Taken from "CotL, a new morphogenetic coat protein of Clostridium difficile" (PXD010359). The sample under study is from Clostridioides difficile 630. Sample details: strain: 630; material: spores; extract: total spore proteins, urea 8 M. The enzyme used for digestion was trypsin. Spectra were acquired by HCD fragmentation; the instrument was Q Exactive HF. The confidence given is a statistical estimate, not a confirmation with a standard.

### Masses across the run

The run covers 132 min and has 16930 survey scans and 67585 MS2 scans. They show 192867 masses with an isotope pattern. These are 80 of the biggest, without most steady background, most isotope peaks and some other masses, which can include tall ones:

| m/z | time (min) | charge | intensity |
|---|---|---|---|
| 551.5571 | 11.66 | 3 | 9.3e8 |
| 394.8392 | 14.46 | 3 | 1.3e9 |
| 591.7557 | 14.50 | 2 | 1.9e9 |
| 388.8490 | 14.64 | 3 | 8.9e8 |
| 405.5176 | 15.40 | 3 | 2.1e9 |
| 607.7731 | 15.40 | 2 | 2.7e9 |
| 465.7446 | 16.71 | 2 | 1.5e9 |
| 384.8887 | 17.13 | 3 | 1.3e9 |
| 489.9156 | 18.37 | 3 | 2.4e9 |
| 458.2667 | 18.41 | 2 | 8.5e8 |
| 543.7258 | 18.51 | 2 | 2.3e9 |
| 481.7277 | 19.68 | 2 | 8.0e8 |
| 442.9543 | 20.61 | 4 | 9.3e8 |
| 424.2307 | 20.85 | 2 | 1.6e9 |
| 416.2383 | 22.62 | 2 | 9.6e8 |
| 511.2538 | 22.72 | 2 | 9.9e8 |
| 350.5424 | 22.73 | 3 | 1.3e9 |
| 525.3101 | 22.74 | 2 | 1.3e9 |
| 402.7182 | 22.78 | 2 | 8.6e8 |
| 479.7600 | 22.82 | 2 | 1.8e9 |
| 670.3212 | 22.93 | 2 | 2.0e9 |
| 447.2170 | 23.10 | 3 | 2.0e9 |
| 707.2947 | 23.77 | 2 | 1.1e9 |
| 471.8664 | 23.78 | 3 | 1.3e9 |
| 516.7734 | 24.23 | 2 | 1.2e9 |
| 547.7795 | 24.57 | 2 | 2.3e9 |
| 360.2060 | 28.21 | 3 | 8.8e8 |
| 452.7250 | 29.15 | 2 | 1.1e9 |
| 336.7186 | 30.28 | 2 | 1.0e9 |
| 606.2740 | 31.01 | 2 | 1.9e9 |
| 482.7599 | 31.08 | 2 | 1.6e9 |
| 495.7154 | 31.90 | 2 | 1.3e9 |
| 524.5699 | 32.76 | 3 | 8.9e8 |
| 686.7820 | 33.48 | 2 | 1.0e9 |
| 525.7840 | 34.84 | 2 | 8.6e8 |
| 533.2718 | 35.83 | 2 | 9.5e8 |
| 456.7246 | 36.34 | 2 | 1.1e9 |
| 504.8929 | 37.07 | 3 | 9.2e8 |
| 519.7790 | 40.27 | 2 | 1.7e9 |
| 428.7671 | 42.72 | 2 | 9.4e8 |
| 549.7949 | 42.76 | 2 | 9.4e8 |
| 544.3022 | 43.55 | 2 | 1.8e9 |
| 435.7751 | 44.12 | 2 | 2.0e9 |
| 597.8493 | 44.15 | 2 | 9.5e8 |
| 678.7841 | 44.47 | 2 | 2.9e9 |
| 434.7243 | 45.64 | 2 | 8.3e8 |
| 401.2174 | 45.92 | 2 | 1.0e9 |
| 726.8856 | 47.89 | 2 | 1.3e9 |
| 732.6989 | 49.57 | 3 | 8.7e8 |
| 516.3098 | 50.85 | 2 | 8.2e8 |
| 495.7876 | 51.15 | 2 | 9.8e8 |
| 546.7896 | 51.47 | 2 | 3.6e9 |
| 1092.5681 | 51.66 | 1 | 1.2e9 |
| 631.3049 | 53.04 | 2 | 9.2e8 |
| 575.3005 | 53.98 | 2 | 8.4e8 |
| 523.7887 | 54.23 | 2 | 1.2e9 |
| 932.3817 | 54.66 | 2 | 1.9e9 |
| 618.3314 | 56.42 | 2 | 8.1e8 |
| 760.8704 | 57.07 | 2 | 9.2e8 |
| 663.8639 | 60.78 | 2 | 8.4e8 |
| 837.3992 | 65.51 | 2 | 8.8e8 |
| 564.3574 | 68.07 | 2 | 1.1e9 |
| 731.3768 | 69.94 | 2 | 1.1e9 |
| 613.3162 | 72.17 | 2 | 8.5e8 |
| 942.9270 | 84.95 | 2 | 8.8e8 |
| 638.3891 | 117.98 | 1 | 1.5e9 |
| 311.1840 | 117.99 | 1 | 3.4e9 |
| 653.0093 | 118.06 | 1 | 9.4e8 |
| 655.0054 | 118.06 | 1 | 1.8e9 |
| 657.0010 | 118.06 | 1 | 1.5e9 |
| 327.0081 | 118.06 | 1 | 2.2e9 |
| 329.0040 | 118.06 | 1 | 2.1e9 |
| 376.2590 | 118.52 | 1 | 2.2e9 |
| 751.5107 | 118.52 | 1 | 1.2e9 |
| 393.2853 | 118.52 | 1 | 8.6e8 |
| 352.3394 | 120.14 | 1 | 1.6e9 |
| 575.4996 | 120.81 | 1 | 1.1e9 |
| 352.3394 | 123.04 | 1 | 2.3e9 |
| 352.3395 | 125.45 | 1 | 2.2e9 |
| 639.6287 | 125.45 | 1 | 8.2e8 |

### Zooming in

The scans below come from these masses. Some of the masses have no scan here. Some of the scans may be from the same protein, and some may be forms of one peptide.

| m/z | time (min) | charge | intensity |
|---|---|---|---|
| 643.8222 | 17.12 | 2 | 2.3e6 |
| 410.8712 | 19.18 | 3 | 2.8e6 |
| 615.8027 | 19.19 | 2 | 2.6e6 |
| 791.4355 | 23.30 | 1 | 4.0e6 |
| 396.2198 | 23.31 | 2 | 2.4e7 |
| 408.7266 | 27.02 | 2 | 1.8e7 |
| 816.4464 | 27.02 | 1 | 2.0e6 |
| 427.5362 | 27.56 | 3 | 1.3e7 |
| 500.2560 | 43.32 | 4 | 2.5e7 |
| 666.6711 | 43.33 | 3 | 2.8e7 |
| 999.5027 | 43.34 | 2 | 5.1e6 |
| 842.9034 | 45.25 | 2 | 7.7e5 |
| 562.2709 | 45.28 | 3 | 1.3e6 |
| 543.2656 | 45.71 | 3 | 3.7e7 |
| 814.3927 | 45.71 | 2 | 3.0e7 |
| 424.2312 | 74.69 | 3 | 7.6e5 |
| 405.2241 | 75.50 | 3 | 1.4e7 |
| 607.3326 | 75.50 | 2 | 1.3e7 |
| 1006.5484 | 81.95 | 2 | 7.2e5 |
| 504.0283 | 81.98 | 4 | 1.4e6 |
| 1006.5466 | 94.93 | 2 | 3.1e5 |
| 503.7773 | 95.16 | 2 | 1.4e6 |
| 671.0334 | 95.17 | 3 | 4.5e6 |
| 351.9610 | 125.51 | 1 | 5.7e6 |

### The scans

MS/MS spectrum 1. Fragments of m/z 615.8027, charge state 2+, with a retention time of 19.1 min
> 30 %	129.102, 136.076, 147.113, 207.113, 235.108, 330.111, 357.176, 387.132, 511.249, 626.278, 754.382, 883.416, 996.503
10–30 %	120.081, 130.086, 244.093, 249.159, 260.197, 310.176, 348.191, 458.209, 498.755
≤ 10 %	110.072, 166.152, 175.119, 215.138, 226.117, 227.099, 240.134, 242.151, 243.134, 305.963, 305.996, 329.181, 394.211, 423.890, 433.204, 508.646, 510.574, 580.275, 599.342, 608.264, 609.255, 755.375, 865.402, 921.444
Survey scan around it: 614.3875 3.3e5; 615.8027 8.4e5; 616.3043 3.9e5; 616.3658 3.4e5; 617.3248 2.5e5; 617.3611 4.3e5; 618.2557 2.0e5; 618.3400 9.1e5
Interpreted peaks: y1 +K = 147.113 | y2 +Y = 310.176 | y5 +NSD = 626.278 | y6 +K = 754.382 | y7 +E = 883.416 | y8 +I = 996.503 | y8^2 = 498.755 | b2 +AY = 235.108 | b3 +I = 348.191 | b8 = 921.444 | y1-H2O = 129.102 | y1-NH3 = 130.086 | y5-H2O = 608.264 | y5-NH3 = 609.255 | y7-H2O = 865.402 | y7-H2O^2 = 433.204 | a2 = 207.113 | internal IE-CO = 215.138 | internal IE = 243.134 | immonium Y = 136.076
First choice: AYIEKNSDYK [very high, 98%]

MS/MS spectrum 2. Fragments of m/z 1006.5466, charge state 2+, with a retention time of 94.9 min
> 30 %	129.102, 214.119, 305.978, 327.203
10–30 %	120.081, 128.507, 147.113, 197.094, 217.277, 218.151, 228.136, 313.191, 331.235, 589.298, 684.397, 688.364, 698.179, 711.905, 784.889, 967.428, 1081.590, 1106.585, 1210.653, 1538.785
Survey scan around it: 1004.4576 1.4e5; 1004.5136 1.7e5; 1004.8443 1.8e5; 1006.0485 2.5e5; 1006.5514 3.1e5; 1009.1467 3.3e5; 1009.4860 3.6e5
Interpreted peaks: y1 +K = 147.113 | y2 +A = 218.151 | y3 +L = 331.235 | y9 = 1081.590 | y10 +E = 1210.653 | y12^2 +VI = 711.905 | b2 +VN = 214.119 | b3 +L = 327.203 | b5 +FD = 589.298 | b6 +V = 688.364 | y1-H2O = 129.102 | b2-NH3 = 197.094 | internal NL = 228.136 | immonium F = 120.081
First choice: VNLFDVIEHKQEDILAK as its M+1 isotope [very high, 99%]

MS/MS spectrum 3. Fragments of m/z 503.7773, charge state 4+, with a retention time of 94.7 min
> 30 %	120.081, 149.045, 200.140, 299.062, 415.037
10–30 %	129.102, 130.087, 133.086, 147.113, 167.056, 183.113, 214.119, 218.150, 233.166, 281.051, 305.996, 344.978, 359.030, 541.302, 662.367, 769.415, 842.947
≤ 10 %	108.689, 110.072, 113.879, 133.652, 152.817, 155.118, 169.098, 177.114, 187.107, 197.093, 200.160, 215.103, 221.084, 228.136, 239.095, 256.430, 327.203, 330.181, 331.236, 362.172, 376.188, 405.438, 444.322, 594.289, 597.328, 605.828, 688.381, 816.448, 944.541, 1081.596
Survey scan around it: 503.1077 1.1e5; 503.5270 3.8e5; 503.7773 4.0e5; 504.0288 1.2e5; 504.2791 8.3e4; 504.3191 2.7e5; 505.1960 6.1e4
Interpreted peaks: y1 +K = 147.113 | y2 +A = 218.150 | y3 +L = 331.236 | y4 +I = 444.322 | y6 +ED = 688.381 | y7 +Q = 816.448 | y8 +K = 944.541 | y9 +H = 1081.596 | y9^2 = 541.302 | y10^2 +E = 605.828 | y13^2 +DVI = 769.415 | y14^2 +F = 842.947 | b2 +VN = 214.119 | b3 +L = 327.203 | b11^2 = 662.367 | y1-H2O = 129.102 | y1-NH3 = 130.087 | y2-H2O = 200.140 | b2-NH3 = 197.093 | internal FDV = 362.172 | internal LFD = 376.188 | immonium H = 110.072 | immonium F = 120.081
First choice: VNLFDVIEHKQEDILAK as its M+1 isotope [very high, 99%]

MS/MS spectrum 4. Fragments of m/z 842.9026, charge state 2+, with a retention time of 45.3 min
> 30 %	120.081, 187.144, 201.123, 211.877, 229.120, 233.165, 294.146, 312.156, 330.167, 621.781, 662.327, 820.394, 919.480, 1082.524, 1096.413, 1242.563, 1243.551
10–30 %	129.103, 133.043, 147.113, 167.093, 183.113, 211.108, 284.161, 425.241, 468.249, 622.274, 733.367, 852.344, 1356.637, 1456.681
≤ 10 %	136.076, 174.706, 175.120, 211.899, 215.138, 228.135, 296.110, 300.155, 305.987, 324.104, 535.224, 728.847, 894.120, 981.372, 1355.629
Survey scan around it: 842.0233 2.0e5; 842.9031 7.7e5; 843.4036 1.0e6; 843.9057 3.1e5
Interpreted peaks: y1 +K = 147.113 | y4 +GYT = 468.249 | y5 +H(+57.02) = 662.327 | y6 +A = 733.367 | y7 +S = 820.394 | y8 +V = 919.480 | y9 +Y = 1082.524 | y10 +C(+57.02) = 1242.563 | y10^2 = 621.781 | y11 +I = 1355.629 | y12 +T = 1456.681 | y12^2 = 728.847 | b2 +EV = 229.120 | b3 +T = 330.167 | y1-H2O = 129.103 | b2-H2O = 211.108 | b3-H2O = 312.156 | b4-H2O = 425.241 | a2 = 201.123 | internal TI-CO = 187.144 | internal TI = 215.138 | internal C(+57.02)Y = 324.104 | immonium C(cam) = 133.043 | immonium Y = 136.076 | y11 13C = 1356.637
First choice: EVTIC(+57.02)YVSAH(+57.02)GYTK [moderate, 75%]

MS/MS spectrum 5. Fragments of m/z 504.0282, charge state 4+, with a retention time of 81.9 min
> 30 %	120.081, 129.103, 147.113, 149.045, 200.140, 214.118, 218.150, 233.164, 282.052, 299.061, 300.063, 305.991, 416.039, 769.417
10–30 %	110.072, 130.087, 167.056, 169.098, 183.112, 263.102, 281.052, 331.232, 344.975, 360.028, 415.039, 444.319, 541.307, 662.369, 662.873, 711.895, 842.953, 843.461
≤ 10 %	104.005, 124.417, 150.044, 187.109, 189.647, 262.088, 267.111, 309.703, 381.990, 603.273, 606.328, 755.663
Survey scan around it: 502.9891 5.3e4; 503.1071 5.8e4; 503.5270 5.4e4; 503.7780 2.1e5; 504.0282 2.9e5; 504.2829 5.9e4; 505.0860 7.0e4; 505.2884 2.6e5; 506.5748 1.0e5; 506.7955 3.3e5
Interpreted peaks: y1 +K = 147.113 | y2 +A = 218.150 | y3 +L = 331.232 | y4 +I = 444.319 | y9^2 = 541.307 | y12^2 +VIE = 711.895 | y13^2 +D = 769.417 | y14^2 +F = 842.953 | b2 +VN = 214.118 | b11^2 = 662.369 | y1-H2O = 129.103 | y1-NH3 = 130.087 | y2-H2O = 200.140 | immonium H = 110.072 | immonium F = 120.081 | b11^2 13C = 662.873 | y14^2 13C = 843.461
First choice: VNLFDVIEHKQEDILAK as its M+2 isotope [very high, 99%]

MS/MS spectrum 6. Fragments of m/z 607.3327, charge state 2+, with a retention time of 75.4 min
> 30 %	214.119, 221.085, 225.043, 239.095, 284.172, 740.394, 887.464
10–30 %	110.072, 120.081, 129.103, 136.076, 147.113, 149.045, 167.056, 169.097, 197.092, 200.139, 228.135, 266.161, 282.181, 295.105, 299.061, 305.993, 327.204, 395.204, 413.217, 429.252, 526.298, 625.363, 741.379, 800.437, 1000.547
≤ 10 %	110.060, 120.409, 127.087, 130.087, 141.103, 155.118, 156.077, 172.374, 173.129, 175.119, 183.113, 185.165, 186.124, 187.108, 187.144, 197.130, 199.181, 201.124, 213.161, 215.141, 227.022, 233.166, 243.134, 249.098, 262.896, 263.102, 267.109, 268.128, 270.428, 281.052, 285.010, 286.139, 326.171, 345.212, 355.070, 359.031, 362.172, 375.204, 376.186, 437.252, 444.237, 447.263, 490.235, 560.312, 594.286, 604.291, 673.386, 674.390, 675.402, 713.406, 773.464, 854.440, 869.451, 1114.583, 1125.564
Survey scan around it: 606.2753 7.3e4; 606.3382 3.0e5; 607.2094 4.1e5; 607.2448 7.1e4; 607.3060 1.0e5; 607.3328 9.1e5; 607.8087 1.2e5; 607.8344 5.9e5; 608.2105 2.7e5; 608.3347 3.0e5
Interpreted peaks: y1 +K = 147.113 | y2 +H = 284.172 | y3 +E = 413.217 | y4 +I = 526.298 | y5 +V = 625.363 | y6 +D = 740.394 | y7 +F = 887.464 | y7^2 = 444.237 | y8 +L = 1000.547 | y9 +N = 1114.583 | b2 +VN = 214.119 | b3 +L = 327.204 | y1-H2O = 129.103 | y1-NH3 = 130.087 | y2-H2O = 266.161 | y3-H2O = 395.204 | y7-H2O = 869.451 | b2-NH3 = 197.092 | a2 = 186.124 | internal VI-CO = 185.165 | internal NL-CO = 200.139 | internal VI = 213.161 | internal IE-CO = 215.141 | internal NL = 228.135 | internal IE = 243.134 | internal EH-H2O = 249.098 | internal FD = 263.102 | internal EH = 267.109 | internal FDV = 362.172 | internal NLF = 375.204 | internal LFD = 376.186 | immonium H = 110.072 | immonium F = 120.081
First choice: VNLFDVIEHK [very high, 99%]

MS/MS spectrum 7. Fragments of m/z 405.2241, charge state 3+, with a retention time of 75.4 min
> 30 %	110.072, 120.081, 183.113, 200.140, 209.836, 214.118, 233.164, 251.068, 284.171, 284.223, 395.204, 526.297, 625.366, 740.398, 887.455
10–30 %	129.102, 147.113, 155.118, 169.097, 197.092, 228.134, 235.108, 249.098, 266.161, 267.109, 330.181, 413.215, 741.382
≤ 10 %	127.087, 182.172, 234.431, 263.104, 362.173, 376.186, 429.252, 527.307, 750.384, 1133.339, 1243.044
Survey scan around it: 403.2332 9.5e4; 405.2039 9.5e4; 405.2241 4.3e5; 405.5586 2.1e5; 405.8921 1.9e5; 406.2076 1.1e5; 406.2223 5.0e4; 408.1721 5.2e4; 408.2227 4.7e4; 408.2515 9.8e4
The same neutral mass as scan 6, in a different charge state and at about the same time. Recurring here: scan 6's b2, y1, y2, y3, y4, y5, y6 and y7.
Interpreted peaks: y1 +K = 147.113 | y2 +H = 284.171 | y3 +E = 413.215 | y4 +I = 526.297 | y5 +V = 625.366 | y6 +D = 740.398 | y7 +F = 887.455 | b2 +VN = 214.118 | y1-H2O = 129.102 | y2-H2O = 266.161 | y3-H2O = 395.204 | b2-NH3 = 197.092 | internal NL-CO = 200.140 | internal NL = 228.134 | internal FD-CO = 235.108 | internal EH-H2O = 249.098 | internal FD = 263.104 | internal EH = 267.109 | internal FDV = 362.173 | internal LFD = 376.186 | immonium H = 110.072 | immonium F = 120.081
First choice: VNLFDVIEHK [very high, 99%]

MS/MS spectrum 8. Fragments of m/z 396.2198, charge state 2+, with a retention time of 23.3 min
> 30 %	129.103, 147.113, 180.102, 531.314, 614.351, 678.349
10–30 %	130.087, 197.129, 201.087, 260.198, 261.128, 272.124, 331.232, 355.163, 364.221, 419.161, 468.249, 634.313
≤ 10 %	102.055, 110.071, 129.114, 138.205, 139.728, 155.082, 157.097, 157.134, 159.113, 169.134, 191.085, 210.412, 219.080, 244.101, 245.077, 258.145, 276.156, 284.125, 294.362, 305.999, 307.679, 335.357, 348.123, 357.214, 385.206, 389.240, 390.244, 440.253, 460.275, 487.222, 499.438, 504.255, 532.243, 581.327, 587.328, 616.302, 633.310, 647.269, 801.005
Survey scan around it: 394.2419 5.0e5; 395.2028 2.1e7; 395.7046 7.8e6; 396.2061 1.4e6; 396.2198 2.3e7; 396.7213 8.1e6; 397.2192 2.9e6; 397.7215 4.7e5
Interpreted peaks: y1 +K = 147.113 | y2 +I = 260.198 | y3 +A = 331.232 | y4 +E = 460.275 | y5 +A = 531.314 | y6 +M(+15.99) = 678.349 | b2 +IM(+15.99) = 261.128 | b5 +AEA = 532.243 | y1-H2O = 129.103 | y1-NH3 = 130.087 | y6-CH4SO = 614.351 | b2-CH4SO = 197.129 | b5-CH4SO = 468.249 | b6-CH4SO = 581.327 | p-CH4SO^2 = 364.221 | internal AEA = 272.124 | internal M(+15.99)AE = 348.123 | internal AEAI = 385.206 | internal M(+15.99)AEA = 419.161 | immonium E = 102.055
First choice: IM(+15.99)AEAIK [very high, 99%]

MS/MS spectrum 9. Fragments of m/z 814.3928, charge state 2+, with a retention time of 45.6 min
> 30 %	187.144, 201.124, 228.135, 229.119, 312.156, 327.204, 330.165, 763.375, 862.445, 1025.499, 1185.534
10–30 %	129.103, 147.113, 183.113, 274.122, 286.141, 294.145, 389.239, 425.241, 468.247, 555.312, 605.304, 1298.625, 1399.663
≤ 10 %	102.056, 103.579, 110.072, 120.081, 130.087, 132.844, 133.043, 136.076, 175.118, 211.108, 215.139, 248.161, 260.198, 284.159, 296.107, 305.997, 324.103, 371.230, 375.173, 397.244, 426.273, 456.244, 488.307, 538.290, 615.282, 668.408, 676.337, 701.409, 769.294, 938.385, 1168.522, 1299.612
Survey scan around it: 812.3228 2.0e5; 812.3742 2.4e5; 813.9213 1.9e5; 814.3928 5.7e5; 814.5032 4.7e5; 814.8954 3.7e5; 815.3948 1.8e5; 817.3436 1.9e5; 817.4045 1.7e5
Interpreted peaks: y1 +K = 147.113 | y2 +T = 248.161 | y4 +GY = 468.247 | y5 +H = 605.304 | y6 +A = 676.337 | y7 +S = 763.375 | y8 +V = 862.445 | y9 +Y = 1025.499 | y10 +C(+57.02) = 1185.534 | y11 +I = 1298.625 | y12 +T = 1399.663 | b2 +EV = 229.119 | b3 +T = 330.165 | y1-H2O = 129.103 | y1-NH3 = 130.087 | y10-NH3 = 1168.522 | b2-H2O = 211.108 | b3-H2O = 312.156 | b4-H2O = 425.241 | a1 = 102.056 | a2 = 201.124 | internal TI-CO = 187.144 | internal TI = 215.139 | internal IC(+57.02) = 274.122 | internal C(+57.02)Y-CO = 296.107 | internal C(+57.02)Y = 324.103 | immonium H = 110.072 | immonium C(cam) = 133.043 | immonium Y = 136.076
First choice: EVTIC(+57.02)YVSAHGYTK [very high, 99%]

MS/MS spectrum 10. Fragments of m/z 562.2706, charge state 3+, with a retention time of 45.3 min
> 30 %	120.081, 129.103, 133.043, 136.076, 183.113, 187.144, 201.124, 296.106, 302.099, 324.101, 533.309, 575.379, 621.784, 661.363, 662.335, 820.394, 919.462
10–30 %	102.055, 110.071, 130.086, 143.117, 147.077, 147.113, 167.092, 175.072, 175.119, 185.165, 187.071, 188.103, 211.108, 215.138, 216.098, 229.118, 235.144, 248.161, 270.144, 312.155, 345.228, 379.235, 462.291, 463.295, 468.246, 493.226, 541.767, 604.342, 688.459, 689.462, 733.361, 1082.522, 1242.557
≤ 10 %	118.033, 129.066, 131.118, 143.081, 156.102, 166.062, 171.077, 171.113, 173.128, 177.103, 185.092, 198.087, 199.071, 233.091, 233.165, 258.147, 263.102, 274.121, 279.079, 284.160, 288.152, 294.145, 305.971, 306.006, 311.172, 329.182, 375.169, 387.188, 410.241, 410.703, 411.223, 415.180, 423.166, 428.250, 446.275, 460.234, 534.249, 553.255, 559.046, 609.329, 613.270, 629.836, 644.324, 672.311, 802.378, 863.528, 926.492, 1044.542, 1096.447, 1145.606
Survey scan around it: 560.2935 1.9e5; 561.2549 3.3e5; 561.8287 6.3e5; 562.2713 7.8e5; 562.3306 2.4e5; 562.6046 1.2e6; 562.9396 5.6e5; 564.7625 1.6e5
Compared with scan 9, the neutral mass is about 57.02 Da heavier. Shared peaks include that scan's b2, y1, y2 and y4. Moved by the same mass: that scan's y6 to 733.361, y7 to 820.394, y8 to 919.462, y9 to 1082.522, y10 to 1242.557.
Interpreted peaks: y1 +K = 147.113 | y2 +T = 248.161 | y3 +Y = 411.223 | y4 +G = 468.246 | y6 +AH(+57.02) = 733.361 | y7 +S = 820.394 | y7^2 = 410.703 | y8 +V = 919.462 | y8^2 = 460.234 | y9 +Y = 1082.522 | y9^2 = 541.767 | y10 +C(+57.02) = 1242.557 | y10^2 = 621.784 | b2 +EV = 229.118 | y1-H2O = 129.103 | y1-NH3 = 130.086 | y7-H2O = 802.378 | y10-NH3^2 = 613.270 | b2-H2O = 211.108 | b3-H2O = 312.155 | a1 = 102.055 | a2 = 201.124 | internal TIC(+57.02) = 375.169 | internal C(+57.02)YV = 423.166 | immonium H = 110.071 | immonium C(cam) = 133.043 | immonium Y = 136.076
First choice: EVTIC(+57.02)YVSAH(+57.02)GYTK [moderate, 75%]

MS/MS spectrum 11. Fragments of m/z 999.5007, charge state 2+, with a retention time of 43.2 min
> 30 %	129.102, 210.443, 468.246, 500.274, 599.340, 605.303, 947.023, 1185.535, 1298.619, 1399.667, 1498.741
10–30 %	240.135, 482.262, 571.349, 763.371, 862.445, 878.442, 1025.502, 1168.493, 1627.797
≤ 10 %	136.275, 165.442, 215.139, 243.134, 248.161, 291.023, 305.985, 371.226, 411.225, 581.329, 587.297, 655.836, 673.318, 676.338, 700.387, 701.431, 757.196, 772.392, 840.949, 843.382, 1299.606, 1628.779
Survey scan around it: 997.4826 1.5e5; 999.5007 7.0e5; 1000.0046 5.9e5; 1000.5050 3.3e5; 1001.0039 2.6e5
Compared with scan 9, this peptide measures about 370.22 Da heavier. Recurring here: scan 9's y5, y6, y7, y8, y9, y10, y11 and y12. Shifted by that mass: that scan's b2 to 599.340 (b5 here), b3 to 700.387 (b6 here).
Interpreted peaks: y2 +TK = 248.161 | y3 +Y = 411.225 | y4 +G = 468.246 | y5 +H = 605.303 | y6 +A = 676.338 | y7 +S = 763.371 | y8 +V = 862.445 | y9 +Y = 1025.502 | y10 +C(+57.02) = 1185.535 | y11 +I = 1298.619 | y12 +T = 1399.667 | y13 +V = 1498.741 | y14 +E = 1627.797 | y15^2 +K = 878.442 | b2 +LE = 243.134 | b3 +K = 371.226 | b4 +E = 500.274 | b5 +V = 599.340 | b6 +T = 700.387 | y1-H2O = 129.102 | y5-H2O = 587.297 | y10-NH3 = 1168.493 | b4-H2O = 482.262 | b5-H2O = 581.329 | a2 = 215.139 | a5 = 571.349
First choice: LEKEVTIC(+57.02)YVSAHGYTK [very high, 99%]

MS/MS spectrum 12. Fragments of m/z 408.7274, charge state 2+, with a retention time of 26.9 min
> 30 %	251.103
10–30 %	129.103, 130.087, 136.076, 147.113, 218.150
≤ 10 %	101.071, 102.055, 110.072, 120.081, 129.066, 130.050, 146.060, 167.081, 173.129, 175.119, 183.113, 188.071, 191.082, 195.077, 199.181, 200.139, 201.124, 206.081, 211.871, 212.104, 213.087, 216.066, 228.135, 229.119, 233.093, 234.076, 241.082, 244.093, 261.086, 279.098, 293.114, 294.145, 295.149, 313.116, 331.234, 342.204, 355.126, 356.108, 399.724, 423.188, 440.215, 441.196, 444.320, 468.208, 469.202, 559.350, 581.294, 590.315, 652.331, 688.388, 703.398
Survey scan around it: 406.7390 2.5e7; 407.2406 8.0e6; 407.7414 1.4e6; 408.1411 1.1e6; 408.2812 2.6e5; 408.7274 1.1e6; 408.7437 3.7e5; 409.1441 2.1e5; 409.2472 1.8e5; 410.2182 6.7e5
Interpreted peaks: y1 +K = 147.113 | y2 +A = 218.150 | y3 +L = 331.234 | y4 +I = 444.320 | y5 +D = 559.350 | y6 +E = 688.388 | y1-H2O = 129.103 | y1-NH3 = 130.087 | y2-H2O = 200.139 | y2-NH3 = 201.124 | b2-NH3 = 241.082 | b3-H2O = 355.126 | b3-NH3 = 356.108 | b4-H2O = 468.208 | b5-H2O = 581.294 | b6-H2O = 652.331 | a1 = 101.071 | p-H2O^2 = 399.724 | internal DIL = 342.204 | immonium E = 102.055
First choice: QEDILAK [very high, 99%]

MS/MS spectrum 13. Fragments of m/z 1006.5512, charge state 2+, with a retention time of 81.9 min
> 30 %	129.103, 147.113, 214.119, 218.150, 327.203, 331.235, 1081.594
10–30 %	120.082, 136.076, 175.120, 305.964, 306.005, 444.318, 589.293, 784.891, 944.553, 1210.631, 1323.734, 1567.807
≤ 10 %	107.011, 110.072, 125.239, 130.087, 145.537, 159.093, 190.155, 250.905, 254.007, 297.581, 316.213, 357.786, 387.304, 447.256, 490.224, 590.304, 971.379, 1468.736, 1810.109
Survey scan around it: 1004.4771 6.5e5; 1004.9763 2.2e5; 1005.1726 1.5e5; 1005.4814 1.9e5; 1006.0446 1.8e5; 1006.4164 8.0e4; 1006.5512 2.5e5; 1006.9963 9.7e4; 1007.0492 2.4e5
Interpreted peaks: y1 +K = 147.113 | y2 +A = 218.150 | y3 +L = 331.235 | y4 +I = 444.318 | y8 = 944.553 | y9 +H = 1081.594 | y10 +E = 1210.631 | y11 +I = 1323.734 | b2 +VN = 214.119 | b3 +L = 327.203 | b5 +FD = 589.293 | y1-H2O = 129.103 | y1-NH3 = 130.087 | immonium H = 110.072 | immonium F = 120.082
First choice: VNLFDVIEHKQEDILAK as its M+1 isotope [very high, 99%]

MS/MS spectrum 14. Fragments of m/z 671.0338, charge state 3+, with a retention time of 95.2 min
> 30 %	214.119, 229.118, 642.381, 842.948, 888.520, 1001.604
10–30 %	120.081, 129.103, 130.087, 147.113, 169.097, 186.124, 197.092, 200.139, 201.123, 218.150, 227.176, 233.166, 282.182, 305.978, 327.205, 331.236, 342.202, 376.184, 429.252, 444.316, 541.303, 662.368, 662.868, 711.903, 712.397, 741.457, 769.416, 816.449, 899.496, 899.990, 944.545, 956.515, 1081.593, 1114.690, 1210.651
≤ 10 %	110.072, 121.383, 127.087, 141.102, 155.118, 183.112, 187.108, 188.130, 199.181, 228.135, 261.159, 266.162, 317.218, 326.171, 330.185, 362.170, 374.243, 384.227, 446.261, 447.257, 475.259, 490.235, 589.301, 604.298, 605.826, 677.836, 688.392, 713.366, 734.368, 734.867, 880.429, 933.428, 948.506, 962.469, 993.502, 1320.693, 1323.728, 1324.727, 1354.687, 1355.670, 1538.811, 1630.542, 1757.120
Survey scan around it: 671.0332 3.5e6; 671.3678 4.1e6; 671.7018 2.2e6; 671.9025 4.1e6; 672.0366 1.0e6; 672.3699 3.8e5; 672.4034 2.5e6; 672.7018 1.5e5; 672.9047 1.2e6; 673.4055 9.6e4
Compared with scan 6, the neutral mass is about 797.43 Da heavier. Shared peaks include that scan's b2, b3 and y1. Shifted by that mass, divided by the ion's charge: scan 6's y2 to 1081.593 (y9 here), y3 to 1210.651 (y10 here), y7^2 to 842.948 (y14^2 here).
Interpreted peaks: y1 +K = 147.113 | y2 +A = 218.150 | y3 +L = 331.236 | y4 +I = 444.316 | y6 +ED = 688.392 | y7 +Q = 816.449 | y8 +K = 944.545 | y9 +H = 1081.593 | y9^2 = 541.303 | y10 +E = 1210.651 | y10^2 = 605.826 | y12^2 +VI = 711.903 | y13^2 +D = 769.416 | y14^2 +F = 842.948 | y15^2 +L = 899.496 | y16^2 +N = 956.515 | b2 +VN = 214.119 | b3 +L = 327.205 | b5 +FD = 589.301 | b11 = 1323.728 | b11^2 = 662.368 | y1-H2O = 129.103 | y1-NH3 = 130.087 | y2-H2O = 200.139 | y2-NH3 = 201.123 | b2-NH3 = 197.092 | a2 = 186.124 | internal IL-CO = 199.181 | internal IL = 227.176 | internal NL = 228.135 | internal LF-CO = 233.166 | internal LF = 261.159 | internal HK = 266.162 | internal FDV = 362.170 | internal LFDV = 475.259 | internal NLFD = 490.235 | immonium H = 110.072 | immonium F = 120.081 | b11^2 13C = 662.868 | y15^2 13C = 899.990
First choice: VNLFDVIEHKQEDILAK [very high, 99%]
Another precursor seems to contribute: VEILFVPVEGLK, 2+, precursor 671.90. Ions: b2 = 229.118 | y3 = 317.218 | b3 = 342.202 | y4 = 446.261 | y6 = 642.381 | y7 = 741.457 | y8 = 888.520 | y9 = 1001.604 | y10 = 1114.690

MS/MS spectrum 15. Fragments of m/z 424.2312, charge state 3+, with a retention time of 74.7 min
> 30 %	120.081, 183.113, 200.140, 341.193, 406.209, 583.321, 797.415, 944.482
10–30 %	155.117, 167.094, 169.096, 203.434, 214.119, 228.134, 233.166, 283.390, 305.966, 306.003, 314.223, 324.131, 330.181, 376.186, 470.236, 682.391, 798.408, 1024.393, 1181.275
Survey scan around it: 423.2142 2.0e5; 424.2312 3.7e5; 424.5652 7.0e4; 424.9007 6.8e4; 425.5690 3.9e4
Relative to scan 6, the neutral mass is about 57.02 Da heavier. Recurring here: scan 6's b2. Shifted by that mass: scan 6's y2 to 341.193, y3 to 470.236, y4 to 583.321, y5 to 682.391, y6 to 797.415.
Interpreted peaks: y2 +H(+57.02)K = 341.193 | y3 +E = 470.236 | y4 +I = 583.321 | y5 +V = 682.391 | y6 +D = 797.415 | y7 +F = 944.482 | b2 +VN = 214.119 | internal NL-CO = 200.140 | internal NL = 228.134 | internal EH(+57.02) = 324.131 | internal LFD = 376.186 | immonium F = 120.081
First choice: VNLFDVIEH(+57.02)K [moderate, 70%]

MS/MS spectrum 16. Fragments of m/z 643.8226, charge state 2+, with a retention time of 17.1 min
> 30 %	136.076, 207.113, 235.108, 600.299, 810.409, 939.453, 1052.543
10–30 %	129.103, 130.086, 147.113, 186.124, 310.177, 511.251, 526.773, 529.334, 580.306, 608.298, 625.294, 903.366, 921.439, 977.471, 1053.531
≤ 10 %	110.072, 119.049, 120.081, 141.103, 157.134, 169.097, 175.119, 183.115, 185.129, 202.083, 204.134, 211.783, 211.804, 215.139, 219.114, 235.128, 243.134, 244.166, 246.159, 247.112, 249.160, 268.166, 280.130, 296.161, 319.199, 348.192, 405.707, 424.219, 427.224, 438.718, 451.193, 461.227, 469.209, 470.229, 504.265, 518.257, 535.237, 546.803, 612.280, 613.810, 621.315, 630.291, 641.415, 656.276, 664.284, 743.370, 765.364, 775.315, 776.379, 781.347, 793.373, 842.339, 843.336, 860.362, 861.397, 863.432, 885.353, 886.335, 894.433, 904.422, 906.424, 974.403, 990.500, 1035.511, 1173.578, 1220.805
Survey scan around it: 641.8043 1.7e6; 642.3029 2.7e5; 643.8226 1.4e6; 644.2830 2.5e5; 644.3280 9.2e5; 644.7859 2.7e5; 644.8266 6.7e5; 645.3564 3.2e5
Interpreted peaks: y1 +K = 147.113 | y2 +Y = 310.177 | y3 +N = 424.219 | y4 +S = 511.251 | y5 +N = 625.294 | y6 +K(+57.02) = 810.409 | y6^2 = 405.707 | y7 +E = 939.453 | y7^2 = 470.229 | y8 +I = 1052.543 | y8^2 = 526.773 | y9^2 +Y = 608.298 | b2 +AY = 235.108 | b3 +I = 348.192 | b7 = 863.432 | b8 +N = 977.471 | y1-H2O = 129.103 | y1-NH3 = 130.086 | y7-H2O = 921.439 | y7-H2O^2 = 461.227 | y8-NH3 = 1035.511 | y8-NH3^2 = 518.257 | a2 = 207.113 | internal NS = 202.083 | internal IE-CO = 215.139 | internal IE = 243.134 | immonium Y = 136.076
First choice: AYIEK(+57.02)NSNYK [moderate, 75%]

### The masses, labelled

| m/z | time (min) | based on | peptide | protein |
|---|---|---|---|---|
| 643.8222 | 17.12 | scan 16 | AYIEK(+57.02)NSNYK (uncertain) | Oxidoreductase (Q186H7), if the peptide is right |
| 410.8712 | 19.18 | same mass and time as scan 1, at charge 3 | AYIEKNSDYK | Oxidoreductase (Q186H7) (or a close relative) |
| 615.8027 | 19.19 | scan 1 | AYIEKNSDYK | Oxidoreductase (Q186H7) (or a close relative) |
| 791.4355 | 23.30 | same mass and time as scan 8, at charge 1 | IM(+15.99)AEAIK | Oxidoreductase (Q186H7) |
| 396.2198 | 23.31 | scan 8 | IM(+15.99)AEAIK | Oxidoreductase (Q186H7) |
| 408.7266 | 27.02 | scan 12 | QEDILAK | Oxidoreductase (Q186H7) |
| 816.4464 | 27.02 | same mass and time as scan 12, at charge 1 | QEDILAK | Oxidoreductase (Q186H7) |
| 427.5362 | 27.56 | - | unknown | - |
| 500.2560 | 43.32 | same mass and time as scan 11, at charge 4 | LEKEVTIC(+57.02)YVSAHGYTK | Oxidoreductase (Q186H7) |
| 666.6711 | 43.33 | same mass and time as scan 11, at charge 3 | LEKEVTIC(+57.02)YVSAHGYTK | Oxidoreductase (Q186H7) |
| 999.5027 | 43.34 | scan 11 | LEKEVTIC(+57.02)YVSAHGYTK | Oxidoreductase (Q186H7) |
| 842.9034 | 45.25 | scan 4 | EVTIC(+57.02)YVSAH(+57.02)GYTK (uncertain) | Oxidoreductase (Q186H7), if the peptide is right |
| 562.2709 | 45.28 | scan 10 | EVTIC(+57.02)YVSAH(+57.02)GYTK (uncertain) | Oxidoreductase (Q186H7), if the peptide is right |
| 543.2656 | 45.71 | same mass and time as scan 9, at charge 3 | EVTIC(+57.02)YVSAHGYTK | Oxidoreductase (Q186H7) |
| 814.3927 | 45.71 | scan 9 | EVTIC(+57.02)YVSAHGYTK | Oxidoreductase (Q186H7) |
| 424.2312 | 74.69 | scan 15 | VNLFDVIEH(+57.02)K (uncertain) | Oxidoreductase (Q186H7), if the peptide is right |
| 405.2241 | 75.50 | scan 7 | VNLFDVIEHK | Oxidoreductase (Q186H7) |
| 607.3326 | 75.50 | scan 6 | VNLFDVIEHK | Oxidoreductase (Q186H7) |
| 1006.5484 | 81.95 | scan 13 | VNLFDVIEHKQEDILAK as its M+1 isotope | Oxidoreductase (Q186H7) |
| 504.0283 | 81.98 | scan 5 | VNLFDVIEHKQEDILAK as its M+2 isotope | Oxidoreductase (Q186H7) |
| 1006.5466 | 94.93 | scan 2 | VNLFDVIEHKQEDILAK as its M+1 isotope | Oxidoreductase (Q186H7) |
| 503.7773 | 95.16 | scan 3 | VNLFDVIEHKQEDILAK as its M+1 isotope | Oxidoreductase (Q186H7) |
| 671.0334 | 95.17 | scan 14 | VNLFDVIEHKQEDILAK | Oxidoreductase (Q186H7) |
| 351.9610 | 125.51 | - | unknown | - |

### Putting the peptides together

- Scans 1, 2, 3, 5, 6, 7, 8, 9, 11, 12, 13 and 14: 7 peptides of Oxidoreductase (CD630_16230, Q186H7). These scans cover residues 255-305 of its 843 residues. 1 of the peptides could also come from a close relative. Scans 4, 10, 15 and 16 may belong here too.